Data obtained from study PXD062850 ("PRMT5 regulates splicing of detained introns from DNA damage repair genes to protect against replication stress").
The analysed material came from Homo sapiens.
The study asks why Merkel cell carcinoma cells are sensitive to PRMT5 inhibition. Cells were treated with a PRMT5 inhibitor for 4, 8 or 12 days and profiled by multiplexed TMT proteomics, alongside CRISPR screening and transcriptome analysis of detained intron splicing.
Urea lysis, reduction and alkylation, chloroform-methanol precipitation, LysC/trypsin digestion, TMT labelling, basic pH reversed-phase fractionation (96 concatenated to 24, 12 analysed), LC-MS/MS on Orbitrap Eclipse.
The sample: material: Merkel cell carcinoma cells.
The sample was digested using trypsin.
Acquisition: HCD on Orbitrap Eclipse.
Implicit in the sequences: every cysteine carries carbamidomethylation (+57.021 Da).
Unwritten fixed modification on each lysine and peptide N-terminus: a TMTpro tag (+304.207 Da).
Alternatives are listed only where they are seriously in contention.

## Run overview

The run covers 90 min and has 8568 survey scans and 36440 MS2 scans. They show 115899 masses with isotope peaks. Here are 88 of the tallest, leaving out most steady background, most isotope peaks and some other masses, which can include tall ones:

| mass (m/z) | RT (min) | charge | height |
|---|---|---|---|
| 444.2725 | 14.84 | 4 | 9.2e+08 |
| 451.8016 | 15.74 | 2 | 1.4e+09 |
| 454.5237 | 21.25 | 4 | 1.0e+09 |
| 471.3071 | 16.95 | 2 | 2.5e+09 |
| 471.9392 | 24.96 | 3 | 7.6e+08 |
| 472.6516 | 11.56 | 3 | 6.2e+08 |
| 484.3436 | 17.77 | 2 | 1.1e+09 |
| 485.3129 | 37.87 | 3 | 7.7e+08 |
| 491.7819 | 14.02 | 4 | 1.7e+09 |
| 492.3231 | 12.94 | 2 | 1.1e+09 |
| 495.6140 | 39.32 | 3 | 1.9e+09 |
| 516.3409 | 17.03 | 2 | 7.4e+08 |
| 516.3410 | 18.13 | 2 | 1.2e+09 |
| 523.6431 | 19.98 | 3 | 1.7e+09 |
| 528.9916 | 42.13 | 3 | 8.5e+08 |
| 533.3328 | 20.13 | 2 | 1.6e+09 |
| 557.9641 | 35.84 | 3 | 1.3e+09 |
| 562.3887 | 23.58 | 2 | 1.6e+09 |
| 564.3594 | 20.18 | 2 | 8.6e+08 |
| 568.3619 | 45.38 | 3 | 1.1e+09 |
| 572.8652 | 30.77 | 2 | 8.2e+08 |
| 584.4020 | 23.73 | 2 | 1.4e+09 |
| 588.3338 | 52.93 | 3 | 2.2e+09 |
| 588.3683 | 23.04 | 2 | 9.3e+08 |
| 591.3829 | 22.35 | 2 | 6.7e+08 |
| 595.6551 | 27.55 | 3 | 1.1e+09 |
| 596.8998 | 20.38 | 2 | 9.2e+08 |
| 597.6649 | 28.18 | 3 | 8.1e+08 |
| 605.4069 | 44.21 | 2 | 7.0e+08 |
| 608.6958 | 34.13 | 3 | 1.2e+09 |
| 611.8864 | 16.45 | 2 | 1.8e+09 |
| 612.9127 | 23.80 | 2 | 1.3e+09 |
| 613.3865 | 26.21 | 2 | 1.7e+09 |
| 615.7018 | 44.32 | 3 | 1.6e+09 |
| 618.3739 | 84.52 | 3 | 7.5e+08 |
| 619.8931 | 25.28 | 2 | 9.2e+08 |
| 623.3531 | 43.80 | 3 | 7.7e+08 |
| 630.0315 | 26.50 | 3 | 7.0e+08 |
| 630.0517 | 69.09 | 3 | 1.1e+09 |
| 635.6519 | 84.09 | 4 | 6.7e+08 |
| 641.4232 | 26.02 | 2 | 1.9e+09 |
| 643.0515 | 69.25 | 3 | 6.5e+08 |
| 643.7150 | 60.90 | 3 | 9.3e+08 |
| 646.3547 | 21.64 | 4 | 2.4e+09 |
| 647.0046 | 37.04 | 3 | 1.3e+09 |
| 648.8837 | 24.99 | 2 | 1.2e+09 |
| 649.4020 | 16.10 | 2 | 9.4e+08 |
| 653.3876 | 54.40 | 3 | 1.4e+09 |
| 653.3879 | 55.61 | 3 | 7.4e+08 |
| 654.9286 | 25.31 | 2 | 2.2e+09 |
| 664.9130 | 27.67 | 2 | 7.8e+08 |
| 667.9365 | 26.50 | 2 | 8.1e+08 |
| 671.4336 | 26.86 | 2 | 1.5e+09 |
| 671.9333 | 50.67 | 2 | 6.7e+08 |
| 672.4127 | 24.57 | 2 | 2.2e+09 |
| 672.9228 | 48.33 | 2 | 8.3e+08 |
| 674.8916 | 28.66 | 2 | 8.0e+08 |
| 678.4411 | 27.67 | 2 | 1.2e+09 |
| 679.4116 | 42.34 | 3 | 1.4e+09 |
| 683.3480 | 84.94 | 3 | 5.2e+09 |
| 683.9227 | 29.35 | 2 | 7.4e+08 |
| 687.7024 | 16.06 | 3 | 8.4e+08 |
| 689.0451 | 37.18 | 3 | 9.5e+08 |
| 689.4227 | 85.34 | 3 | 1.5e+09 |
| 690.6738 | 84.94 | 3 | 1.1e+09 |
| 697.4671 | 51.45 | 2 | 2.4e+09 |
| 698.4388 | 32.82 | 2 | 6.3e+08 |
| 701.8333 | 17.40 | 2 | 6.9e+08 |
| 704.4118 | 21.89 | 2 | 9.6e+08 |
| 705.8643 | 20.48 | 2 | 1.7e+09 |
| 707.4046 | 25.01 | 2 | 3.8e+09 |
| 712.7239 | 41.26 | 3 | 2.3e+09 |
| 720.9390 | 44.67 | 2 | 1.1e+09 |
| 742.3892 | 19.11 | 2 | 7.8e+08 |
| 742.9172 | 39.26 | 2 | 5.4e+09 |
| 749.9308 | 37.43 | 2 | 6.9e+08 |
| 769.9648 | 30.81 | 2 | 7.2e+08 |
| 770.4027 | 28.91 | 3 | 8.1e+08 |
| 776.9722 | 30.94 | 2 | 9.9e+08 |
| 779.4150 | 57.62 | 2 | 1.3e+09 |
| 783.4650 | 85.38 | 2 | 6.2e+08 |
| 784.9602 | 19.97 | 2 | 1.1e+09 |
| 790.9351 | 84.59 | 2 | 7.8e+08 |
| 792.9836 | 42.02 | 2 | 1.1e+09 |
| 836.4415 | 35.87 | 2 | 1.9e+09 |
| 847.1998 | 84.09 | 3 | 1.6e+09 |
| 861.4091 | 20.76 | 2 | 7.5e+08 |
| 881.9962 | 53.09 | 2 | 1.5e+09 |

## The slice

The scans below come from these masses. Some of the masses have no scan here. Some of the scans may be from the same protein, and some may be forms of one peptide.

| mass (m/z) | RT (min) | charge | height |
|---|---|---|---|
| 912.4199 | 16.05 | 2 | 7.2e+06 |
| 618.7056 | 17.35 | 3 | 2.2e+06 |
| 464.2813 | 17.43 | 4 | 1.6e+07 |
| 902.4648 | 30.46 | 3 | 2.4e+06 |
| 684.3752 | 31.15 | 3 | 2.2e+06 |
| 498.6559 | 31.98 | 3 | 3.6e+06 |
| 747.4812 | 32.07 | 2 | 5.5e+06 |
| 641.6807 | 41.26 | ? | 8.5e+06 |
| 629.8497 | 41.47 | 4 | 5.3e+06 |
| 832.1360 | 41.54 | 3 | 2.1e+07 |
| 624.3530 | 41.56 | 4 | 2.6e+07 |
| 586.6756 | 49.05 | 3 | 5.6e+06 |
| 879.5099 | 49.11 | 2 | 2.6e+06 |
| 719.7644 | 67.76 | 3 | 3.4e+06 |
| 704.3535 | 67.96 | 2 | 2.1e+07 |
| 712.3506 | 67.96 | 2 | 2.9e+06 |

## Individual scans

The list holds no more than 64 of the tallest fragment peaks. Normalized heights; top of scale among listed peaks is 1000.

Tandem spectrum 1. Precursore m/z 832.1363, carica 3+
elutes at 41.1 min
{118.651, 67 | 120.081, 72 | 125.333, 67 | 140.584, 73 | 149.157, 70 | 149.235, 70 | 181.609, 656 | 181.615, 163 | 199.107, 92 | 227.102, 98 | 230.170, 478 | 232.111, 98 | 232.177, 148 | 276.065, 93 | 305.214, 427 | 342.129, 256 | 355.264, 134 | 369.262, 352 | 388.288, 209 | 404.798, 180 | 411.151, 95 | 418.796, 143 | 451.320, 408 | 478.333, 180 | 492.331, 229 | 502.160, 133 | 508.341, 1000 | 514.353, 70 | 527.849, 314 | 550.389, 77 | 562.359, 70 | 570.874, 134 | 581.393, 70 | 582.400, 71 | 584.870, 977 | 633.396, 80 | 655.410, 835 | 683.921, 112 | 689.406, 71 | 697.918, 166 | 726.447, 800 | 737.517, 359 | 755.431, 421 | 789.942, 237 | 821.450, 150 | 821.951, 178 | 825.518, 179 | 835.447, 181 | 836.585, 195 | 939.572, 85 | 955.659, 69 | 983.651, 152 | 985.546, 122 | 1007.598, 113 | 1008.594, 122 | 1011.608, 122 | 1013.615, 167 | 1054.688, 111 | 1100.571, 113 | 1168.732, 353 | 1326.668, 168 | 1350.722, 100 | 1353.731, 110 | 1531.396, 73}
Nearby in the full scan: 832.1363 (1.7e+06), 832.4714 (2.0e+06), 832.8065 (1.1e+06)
Proposed sequence: KVFANPEDCVAFGK
Est. probability: 0.99
Other contenders: nothing close
Source protein: Microsomal glutathione S-transferase 1 (MGST1, P10620)
Annotation:
- 120.081: imm(F)
- 199.107: internal-PE-CO
- 227.102: internal-PE
- 276.065: internal-DC
- 305.214: intact tag
- 342.129: internal-PED
- 369.262: b1++
- 418.796: b2++
- 451.320: y1
- 492.331: b3++
- 502.160: internal-PEDC
- 508.341: y2
- 527.849: b4++
- 584.870: b5++
- 633.396: b6++
- 655.410: y3
- 689.406: b7-NH3++
- 697.918: b7++
- 726.447: y4
- 737.517: b1
- 755.431: b8++
- 825.518: y5
- 835.447: b9++
- 836.585: b2
- 955.659: a3
- 983.651: b3
- 985.546: y6
- 1054.688: b4
- 1100.571: y7
- 1168.732: b5
- 1326.668: y9

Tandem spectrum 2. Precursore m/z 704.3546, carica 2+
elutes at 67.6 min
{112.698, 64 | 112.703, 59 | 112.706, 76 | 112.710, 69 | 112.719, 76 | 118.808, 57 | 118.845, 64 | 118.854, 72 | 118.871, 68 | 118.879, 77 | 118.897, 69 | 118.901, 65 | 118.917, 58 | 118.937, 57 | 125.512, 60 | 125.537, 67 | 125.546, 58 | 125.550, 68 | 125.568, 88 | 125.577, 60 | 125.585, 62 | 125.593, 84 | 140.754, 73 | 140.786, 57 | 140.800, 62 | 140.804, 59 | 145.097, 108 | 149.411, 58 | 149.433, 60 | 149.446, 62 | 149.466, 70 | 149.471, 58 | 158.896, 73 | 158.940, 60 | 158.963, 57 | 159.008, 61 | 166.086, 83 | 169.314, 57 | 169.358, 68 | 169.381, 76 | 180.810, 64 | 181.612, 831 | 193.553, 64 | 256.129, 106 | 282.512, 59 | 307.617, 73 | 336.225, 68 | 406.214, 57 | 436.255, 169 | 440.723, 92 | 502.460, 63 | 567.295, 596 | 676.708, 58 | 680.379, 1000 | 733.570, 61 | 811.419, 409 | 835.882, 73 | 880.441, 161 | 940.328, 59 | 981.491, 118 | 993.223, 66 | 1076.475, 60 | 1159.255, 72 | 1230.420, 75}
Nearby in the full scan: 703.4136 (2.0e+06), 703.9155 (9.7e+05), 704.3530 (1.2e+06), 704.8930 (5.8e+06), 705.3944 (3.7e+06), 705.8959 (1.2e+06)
Proposed sequence: MMLMSTATAF
Est. probability: 0.98
Other contenders: nothing close
Source protein: Microsomal glutathione S-transferase 1 (MGST1, P10620)
Annotation:
- 166.086: y1
- 436.255: b1
- 567.295: b2
- 680.379: b3
- 811.419: b4
- 880.441: b5-H2O
- 981.491: b6-H2O

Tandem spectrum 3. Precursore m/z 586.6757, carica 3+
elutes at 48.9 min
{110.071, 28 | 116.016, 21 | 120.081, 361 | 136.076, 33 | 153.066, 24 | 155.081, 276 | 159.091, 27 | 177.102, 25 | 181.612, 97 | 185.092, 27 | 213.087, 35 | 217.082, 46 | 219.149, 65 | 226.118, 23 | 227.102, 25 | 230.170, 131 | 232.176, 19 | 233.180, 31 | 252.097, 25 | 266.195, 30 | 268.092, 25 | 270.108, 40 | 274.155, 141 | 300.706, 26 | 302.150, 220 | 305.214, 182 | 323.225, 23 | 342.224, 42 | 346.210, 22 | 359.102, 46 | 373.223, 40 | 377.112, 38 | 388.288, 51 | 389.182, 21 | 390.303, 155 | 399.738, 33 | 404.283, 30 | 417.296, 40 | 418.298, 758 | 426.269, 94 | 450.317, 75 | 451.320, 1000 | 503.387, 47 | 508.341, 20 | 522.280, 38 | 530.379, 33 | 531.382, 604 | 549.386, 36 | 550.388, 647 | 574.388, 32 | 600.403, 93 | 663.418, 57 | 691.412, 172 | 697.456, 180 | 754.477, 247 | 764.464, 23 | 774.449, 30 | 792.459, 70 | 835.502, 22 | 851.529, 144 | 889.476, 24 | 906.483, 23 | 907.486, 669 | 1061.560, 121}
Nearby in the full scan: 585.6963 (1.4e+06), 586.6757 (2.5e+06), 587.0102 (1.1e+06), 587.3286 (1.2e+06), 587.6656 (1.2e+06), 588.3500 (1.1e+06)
Proposed sequence: LLCTDPGFVK
Est. probability: 0.99
Other contenders: nothing close
Source protein: Mast/stem cell growth factor receptor Kit (KIT, P10721)
Annotation:
- 120.081: imm(F)
- 155.081: internal-PG
- 185.092: internal-DP-CO
- 213.087: internal-DP
- 217.082: internal-TD
- 270.108: internal-DPG
- 302.150: internal-PGF
- 305.214: intact tag
- 359.102: internal-CTD-H2O
- 377.112: internal-CTD
- 390.303: a1
- 418.298: b1
- 426.269: y5++
- 451.320: y1
- 503.387: a2
- 531.382: b2
- 550.388: y2
- 663.418: a3
- 691.412: b3
- 697.456: y3
- 754.477: y4
- 764.464: a4
- 774.449: b4-H2O
- 792.459: b4
- 851.529: y5
- 889.476: b5-H2O
- 907.486: b5
- 1061.560: b7

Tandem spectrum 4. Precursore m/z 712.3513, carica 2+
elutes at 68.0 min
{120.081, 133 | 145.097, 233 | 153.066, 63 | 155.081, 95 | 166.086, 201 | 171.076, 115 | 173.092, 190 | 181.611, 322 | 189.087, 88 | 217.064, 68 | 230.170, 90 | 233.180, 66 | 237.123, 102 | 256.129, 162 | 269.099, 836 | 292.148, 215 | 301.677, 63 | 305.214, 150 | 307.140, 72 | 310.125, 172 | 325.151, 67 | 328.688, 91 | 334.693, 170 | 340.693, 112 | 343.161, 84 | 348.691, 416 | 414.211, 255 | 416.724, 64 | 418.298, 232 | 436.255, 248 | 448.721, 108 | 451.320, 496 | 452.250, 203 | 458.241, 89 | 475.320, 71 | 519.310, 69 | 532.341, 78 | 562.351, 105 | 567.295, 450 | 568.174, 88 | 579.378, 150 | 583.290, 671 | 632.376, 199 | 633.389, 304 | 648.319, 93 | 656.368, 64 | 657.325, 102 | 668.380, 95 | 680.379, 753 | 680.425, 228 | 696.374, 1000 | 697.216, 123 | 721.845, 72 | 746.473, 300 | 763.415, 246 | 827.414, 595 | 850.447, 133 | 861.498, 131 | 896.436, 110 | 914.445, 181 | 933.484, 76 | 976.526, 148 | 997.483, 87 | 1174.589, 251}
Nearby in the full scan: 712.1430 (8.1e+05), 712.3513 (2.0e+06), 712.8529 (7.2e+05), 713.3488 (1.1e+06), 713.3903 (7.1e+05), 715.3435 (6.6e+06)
Proposed sequence: MMLM[Oxidation]STATAF
Est. probability: 0.40
Other contenders: MM[Oxidation]LMSTATAF [0.35]; M[Oxidation]MLMSTATAF [0.25]
Source protein: Microsomal glutathione S-transferase 1 (MGST1, P10620)
Annotation (top candidate):
- 120.081: imm(F)
- 166.086: y1
- 237.123: y2
- 305.214: intact tag
- 436.255: b1
- 567.295: b2
- 680.379: b3
- 763.415: b4-CH4SO
- 827.414: b4
- 850.447: b5-CH4SO
- 896.436: b5-H2O
- 914.445: b5
- 997.483: b6-H2O

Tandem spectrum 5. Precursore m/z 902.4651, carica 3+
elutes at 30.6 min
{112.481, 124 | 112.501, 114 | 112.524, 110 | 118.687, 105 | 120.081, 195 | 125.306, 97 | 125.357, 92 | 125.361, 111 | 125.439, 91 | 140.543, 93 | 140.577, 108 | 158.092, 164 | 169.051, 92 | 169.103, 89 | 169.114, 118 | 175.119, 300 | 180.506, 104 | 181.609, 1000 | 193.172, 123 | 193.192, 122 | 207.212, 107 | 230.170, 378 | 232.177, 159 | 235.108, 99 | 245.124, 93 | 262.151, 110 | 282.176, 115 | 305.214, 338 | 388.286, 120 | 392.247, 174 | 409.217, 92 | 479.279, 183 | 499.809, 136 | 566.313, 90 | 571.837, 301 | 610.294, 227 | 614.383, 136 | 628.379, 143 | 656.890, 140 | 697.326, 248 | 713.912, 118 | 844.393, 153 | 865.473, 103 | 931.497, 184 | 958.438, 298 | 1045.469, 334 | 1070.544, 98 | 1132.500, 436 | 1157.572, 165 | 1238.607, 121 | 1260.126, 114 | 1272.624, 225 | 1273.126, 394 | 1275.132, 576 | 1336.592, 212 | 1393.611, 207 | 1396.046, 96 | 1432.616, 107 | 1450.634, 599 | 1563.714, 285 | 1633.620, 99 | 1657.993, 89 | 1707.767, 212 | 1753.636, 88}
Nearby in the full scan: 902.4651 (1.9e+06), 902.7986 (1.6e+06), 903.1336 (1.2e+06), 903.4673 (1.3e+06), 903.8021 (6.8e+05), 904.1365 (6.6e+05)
Proposed sequence: SSSKGSLGGGFSSGGFSGGSFSR
Est. probability: 0.99
Other contenders: nothing close
Source protein: Keratin, type I cytoskeletal 10 (KRT10, P13645) (or a close relative), a common contaminant
Annotation:
- 120.081: imm(F)
- 158.092: y1-NH3
- 175.119: y1
- 235.108: internal-FS
- 245.124: y2-NH3
- 262.151: y2
- 305.214: intact tag
- 392.247: b1
- 409.217: y3
- 479.279: b2
- 499.809: b4++
- 566.313: b3
- 571.837: b6++
- 610.294: y6
- 628.379: b7++
- 656.890: b8++
- 697.326: y7
- 713.912: b10++
- 844.393: y8
- 865.473: b13-H2O++
- 931.497: b15++
- 958.438: y10
- 1045.469: y11
- 1070.544: y20++
- 1132.500: y12
- 1157.572: y22++
- 1336.592: y14
- 1393.611: y15
- 1432.616: y16-H2O
- 1450.634: y16
- 1563.714: y17
- 1707.767: y19

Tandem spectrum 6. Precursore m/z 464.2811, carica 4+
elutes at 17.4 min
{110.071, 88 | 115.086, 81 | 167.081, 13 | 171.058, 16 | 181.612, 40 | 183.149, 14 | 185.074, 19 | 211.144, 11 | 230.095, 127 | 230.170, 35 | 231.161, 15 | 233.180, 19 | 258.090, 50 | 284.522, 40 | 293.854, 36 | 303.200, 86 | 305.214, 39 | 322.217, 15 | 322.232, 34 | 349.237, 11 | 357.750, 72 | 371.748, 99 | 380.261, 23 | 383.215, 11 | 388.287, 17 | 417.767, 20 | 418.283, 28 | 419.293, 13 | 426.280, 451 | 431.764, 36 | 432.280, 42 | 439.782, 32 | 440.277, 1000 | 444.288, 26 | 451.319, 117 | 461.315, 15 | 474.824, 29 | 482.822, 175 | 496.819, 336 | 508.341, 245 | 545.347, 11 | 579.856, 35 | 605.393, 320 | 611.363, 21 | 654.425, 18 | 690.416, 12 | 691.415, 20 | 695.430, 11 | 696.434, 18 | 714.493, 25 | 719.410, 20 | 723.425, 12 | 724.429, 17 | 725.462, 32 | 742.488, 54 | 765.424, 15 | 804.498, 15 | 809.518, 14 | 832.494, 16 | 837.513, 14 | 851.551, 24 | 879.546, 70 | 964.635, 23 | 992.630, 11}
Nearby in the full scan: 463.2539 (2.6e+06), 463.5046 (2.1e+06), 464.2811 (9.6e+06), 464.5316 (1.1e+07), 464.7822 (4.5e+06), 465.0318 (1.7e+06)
Proposed sequence: RPIAHLPCPGK
Est. probability: 0.99
Other contenders: nothing close
Source protein: Chromatin assembly factor 1 subunit B (CHAF1B, Q13112)
Annotation:
- 110.071: imm(H)
- 183.149: internal-PI-CO
- 211.144: internal-PI
- 230.095: internal-PC-CO
- 231.161: b1++
- 258.090: internal-PC
- 293.854: b5+++
- 303.200: y3++
- 305.214: intact tag
- 371.748: b4++
- 383.215: y4++
- 431.764: b5-NH3++
- 440.277: b5++
- 451.319: y1
- 461.315: b1
- 496.819: b6++
- 508.341: y2
- 545.347: b7++
- 605.393: y3
- 654.425: b3-NH3
- 714.493: a4
- 725.462: b4-NH3
- 742.488: b4
- 765.424: y4
- 851.551: a5
- 879.546: b5
- 964.635: a6
- 992.630: b6

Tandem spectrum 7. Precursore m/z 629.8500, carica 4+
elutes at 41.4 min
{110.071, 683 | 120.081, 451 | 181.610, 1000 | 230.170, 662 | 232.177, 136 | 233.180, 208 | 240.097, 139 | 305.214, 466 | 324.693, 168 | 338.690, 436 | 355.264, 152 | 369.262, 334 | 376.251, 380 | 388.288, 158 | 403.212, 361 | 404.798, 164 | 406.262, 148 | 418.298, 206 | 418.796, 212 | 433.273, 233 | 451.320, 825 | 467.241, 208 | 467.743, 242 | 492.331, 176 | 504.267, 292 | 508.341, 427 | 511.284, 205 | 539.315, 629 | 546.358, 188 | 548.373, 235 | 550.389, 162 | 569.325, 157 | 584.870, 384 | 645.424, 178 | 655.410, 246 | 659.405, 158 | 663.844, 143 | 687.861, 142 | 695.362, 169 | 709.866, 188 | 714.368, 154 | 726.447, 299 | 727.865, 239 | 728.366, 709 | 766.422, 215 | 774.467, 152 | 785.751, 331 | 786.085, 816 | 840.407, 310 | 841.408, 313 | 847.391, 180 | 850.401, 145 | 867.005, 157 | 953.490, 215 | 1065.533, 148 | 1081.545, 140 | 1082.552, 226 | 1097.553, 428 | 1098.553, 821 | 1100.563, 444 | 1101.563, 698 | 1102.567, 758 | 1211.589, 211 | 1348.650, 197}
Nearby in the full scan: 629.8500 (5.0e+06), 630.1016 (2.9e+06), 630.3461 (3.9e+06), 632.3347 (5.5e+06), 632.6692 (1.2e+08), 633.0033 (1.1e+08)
Relative to scan 1, this peptide measures about 21.98 Da heavier. The peaks in common include scan 1's b1++, b2++, b3++, b5++, y1, y2, y3 and y4. Shifted by that mass, divided by the ion's charge: that scan's b8++ to 766.422, y9 to 1348.650.
Proposed sequence: KVFANPEDCVAFGK and a sodium ion in place of a proton (+21.982 Da), position not fixed by the fragments
Est. probability: 0.90
Other contenders: nothing close
Source protein: Microsomal glutathione S-transferase 1 (MGST1, P10620)
Annotation:
- 120.081: imm(F)
- 305.214: intact tag
- 369.262: b1++
- 418.796: b2++
- 451.320: y1
- 492.331: b3++
- 508.341: y2
- 584.870: b5++
- 655.410: y3
- 726.447: y4
- 766.422: b8++
- 1348.650: y9

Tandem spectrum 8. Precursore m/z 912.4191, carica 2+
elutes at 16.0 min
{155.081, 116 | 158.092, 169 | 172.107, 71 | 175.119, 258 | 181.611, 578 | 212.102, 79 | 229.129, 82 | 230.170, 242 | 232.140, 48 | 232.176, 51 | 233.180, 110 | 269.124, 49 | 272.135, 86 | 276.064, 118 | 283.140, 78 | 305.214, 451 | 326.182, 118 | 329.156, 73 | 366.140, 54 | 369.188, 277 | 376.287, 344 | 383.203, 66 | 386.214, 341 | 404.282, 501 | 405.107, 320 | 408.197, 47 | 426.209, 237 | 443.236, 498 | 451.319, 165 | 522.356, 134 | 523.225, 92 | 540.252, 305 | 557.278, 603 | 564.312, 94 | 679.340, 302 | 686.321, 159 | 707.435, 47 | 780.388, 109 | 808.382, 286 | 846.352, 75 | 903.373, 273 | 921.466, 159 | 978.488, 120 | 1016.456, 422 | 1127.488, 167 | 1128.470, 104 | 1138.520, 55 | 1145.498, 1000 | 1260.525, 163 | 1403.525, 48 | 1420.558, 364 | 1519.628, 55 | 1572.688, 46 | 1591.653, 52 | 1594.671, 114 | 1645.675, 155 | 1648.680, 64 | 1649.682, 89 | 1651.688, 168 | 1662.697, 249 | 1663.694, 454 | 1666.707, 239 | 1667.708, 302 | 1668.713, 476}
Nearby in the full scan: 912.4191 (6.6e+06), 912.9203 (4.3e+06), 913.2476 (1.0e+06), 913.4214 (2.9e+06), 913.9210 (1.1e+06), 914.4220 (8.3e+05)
Proposed sequence: VCDELGCENGPGGR
Est. probability: 0.99
Other contenders: nothing close
Source protein: ATP-dependent RNA helicase DHX29 (DHX29, Q7Z478)
Annotation:
- 155.081: internal-GP
- 158.092: y1-NH3
- 175.119: y1
- 212.102: internal-GPG
- 232.140: y2
- 269.124: internal-NGP
- 272.135: y3-NH3
- 276.064: internal-CD
- 305.214: intact tag
- 369.188: y4-NH3
- 376.287: a1
- 386.214: y4
- 404.282: b1
- 405.107: internal-CDE
- 426.209: y5-NH3
- 443.236: y5
- 540.252: y6-NH3
- 557.278: y6
- 564.312: b2
- 679.340: b3
- 686.321: y7
- 780.388: a4
- 808.382: b4
- 846.352: y8
- 903.373: y9
- 921.466: b5
- 978.488: b6
- 1016.456: y10
- 1127.488: y11-H2O
- 1128.470: y11-NH3
- 1138.520: b7
- 1145.498: y11
- 1260.525: y12
- 1403.525: y13-NH3
- 1420.558: y13

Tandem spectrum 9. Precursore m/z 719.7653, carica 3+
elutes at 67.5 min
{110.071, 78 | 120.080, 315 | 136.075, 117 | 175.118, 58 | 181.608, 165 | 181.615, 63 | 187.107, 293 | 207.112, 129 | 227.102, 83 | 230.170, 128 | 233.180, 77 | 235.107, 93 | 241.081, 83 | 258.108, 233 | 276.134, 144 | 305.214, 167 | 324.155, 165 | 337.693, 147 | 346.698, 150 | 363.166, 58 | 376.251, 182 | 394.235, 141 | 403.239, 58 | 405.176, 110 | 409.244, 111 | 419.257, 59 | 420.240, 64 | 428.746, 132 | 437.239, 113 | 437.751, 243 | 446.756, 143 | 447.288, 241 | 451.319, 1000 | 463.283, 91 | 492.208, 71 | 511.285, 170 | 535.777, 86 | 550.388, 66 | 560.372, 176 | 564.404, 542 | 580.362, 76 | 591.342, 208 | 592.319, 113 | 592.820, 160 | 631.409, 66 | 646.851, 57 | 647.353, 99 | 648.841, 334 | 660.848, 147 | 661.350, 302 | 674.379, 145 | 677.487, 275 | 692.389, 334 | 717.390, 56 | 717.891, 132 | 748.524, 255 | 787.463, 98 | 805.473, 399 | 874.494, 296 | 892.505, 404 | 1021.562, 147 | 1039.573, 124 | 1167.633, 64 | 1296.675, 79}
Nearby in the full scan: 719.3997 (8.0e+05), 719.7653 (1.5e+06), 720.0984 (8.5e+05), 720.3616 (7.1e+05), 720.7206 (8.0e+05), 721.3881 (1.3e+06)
Proposed sequence: ASQTLSFQEIALLK
Est. probability: 0.99
Other contenders: nothing close
Source protein: ATP-dependent RNA helicase DHX29 (DHX29, Q7Z478)
Annotation:
- 120.080: imm(F)
- 207.112: internal-SF-CO
- 235.107: internal-SF
- 258.108: internal-QE
- 276.134: internal-FQ
- 305.214: intact tag
- 363.166: internal-SFQ
- 376.251: b1
- 405.176: internal-FQE
- 451.319: y1
- 463.283: b2
- 492.208: internal-SFQE
- 564.404: y2
- 591.342: b3
- 674.379: b4-H2O
- 677.487: y3
- 692.389: b4
- 748.524: y4
- 787.463: b5-H2O
- 805.473: b5
- 874.494: b6-H2O
- 892.505: b6
- 1021.562: b7-H2O
- 1039.573: b7
- 1167.633: b8
- 1296.675: b9

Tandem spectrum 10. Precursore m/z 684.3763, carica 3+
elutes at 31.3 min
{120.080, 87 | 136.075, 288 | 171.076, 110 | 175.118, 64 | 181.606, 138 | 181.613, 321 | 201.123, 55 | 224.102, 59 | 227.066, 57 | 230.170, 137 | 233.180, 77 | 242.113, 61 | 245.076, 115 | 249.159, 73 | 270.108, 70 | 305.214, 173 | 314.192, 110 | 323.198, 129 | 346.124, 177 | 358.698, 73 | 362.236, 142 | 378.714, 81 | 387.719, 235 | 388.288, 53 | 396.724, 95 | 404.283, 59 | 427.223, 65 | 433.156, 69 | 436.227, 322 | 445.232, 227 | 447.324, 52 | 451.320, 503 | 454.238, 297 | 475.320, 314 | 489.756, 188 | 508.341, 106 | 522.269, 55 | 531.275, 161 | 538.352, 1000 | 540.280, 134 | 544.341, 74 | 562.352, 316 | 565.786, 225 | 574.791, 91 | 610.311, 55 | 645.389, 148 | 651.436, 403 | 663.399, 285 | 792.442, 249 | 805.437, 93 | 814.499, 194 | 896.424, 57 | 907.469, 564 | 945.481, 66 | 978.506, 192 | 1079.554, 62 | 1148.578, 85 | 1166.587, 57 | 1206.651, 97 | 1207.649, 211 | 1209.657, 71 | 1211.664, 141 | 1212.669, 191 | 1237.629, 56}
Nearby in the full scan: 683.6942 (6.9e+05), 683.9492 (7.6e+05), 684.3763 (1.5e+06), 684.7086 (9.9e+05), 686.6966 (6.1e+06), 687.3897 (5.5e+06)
Proposed sequence: GLSTEDATSAYISK
Est. probability: 0.99
Other contenders: nothing close
Source protein: Acyl-CoA-binding domain-containing protein 7 (ACBD7, Q8N6N7)
Annotation:
- 136.075: imm(Y)
- 201.123: internal-LS
- 227.066: internal-ED-H2O
- 245.076: internal-ED
- 305.214: intact tag
- 346.124: internal-TED
- 362.236: b1
- 433.156: internal-STED
- 447.324: a2
- 451.320: y1
- 475.320: b2
- 538.352: y2
- 544.341: b3-H2O
- 562.352: b3
- 645.389: b4-H2O
- 651.436: y3
- 663.399: b4
- 792.442: b5
- 814.499: y4
- 907.469: b6
- 978.506: b7
- 1079.554: b8
- 1148.578: b9-H2O
- 1166.587: b9
- 1237.629: b10

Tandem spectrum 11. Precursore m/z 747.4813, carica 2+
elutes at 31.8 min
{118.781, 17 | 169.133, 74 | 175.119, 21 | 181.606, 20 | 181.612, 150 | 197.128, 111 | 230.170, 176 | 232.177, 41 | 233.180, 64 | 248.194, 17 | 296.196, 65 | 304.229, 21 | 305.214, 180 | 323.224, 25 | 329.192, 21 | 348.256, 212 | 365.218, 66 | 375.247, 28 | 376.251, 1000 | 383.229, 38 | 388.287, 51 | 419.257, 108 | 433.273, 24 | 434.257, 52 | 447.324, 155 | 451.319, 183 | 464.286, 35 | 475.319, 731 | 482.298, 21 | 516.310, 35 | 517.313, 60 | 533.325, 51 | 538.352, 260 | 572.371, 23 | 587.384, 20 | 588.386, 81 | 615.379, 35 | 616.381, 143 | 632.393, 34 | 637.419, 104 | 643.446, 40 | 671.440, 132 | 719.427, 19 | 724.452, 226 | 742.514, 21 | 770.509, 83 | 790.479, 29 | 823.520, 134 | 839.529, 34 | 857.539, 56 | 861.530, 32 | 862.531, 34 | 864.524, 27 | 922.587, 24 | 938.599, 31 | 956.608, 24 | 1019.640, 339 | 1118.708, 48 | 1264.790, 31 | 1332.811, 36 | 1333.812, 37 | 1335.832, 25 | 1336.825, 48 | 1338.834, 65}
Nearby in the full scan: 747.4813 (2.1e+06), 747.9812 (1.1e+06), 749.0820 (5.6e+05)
Proposed sequence: AVPVVSVSK
Est. probability: 0.99
Other contenders: nothing close
Source protein: Mast/stem cell growth factor receptor Kit (KIT, P10721)
Annotation:
- 169.133: internal-VP-CO
- 197.128: internal-VP
- 296.196: internal-VPV
- 305.214: intact tag
- 348.256: a1
- 376.251: b1
- 383.229: internal-PVVS
- 447.324: a2
- 451.319: y1
- 475.319: b2
- 482.298: internal-PVVSV
- 538.352: y2
- 572.371: b3
- 637.419: y3
- 643.446: a4
- 671.440: b4
- 724.452: y4
- 742.514: a5
- 770.509: b5
- 823.520: y5
- 839.529: b6-H2O
- 857.539: b6
- 922.587: y6
- 938.599: b7-H2O
- 956.608: b7
- 1019.640: y7
- 1118.708: y8

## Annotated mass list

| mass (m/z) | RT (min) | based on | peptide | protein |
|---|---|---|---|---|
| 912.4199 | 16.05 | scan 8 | VCDELGCENGPGGR | DHX29 |
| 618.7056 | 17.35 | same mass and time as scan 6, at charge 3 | RPIAHLPCPGK | CHAF1B |
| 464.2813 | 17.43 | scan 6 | RPIAHLPCPGK | CHAF1B |
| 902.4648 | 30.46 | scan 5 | SSSKGSLGGGFSSGGFSGGSFSR | KRT10 (or a close relative), a contaminant |
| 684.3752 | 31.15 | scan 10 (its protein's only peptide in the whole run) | GLSTEDATSAYISK | ACBD7 (rests on one peptide) |
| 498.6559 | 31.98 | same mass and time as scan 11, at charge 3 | AVPVVSVSK | KIT |
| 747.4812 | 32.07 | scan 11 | AVPVVSVSK | KIT |
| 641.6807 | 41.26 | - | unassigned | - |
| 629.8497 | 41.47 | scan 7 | KVFANPEDCVAFGK, carrying a sodium ion in place of a proton (+21.982 Da) at an undetermined site | MGST1 |
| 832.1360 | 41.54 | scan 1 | KVFANPEDCVAFGK | MGST1 |
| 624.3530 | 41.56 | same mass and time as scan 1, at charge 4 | KVFANPEDCVAFGK | MGST1 |
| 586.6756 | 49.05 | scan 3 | LLCTDPGFVK | KIT |
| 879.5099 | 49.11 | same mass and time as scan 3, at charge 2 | LLCTDPGFVK | KIT |
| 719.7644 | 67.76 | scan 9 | ASQTLSFQEIALLK | DHX29 |
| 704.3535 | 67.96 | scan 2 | MMLMSTATAF | MGST1 |
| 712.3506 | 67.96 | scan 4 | MMLM[Oxidation]STATAF (site uncertain) | MGST1 |

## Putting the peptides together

- Scans 1, 2, 4 and 7: 2 peptides of Microsomal glutathione S-transferase 1 (MGST1, P10620). These scans cover residues 27-36 and 42-55 of its 155 residues.
- Scans 3 and 11: 2 peptides of Mast/stem cell growth factor receptor Kit (KIT, P10721). These scans cover residues 56-65 and 210-218 of its 976 residues.
- Scans 8 and 9: 2 peptides of ATP-dependent RNA helicase DHX29 (DHX29, Q7Z478). These scans cover residues 642-655 and 1204-1217 of its 1369 residues.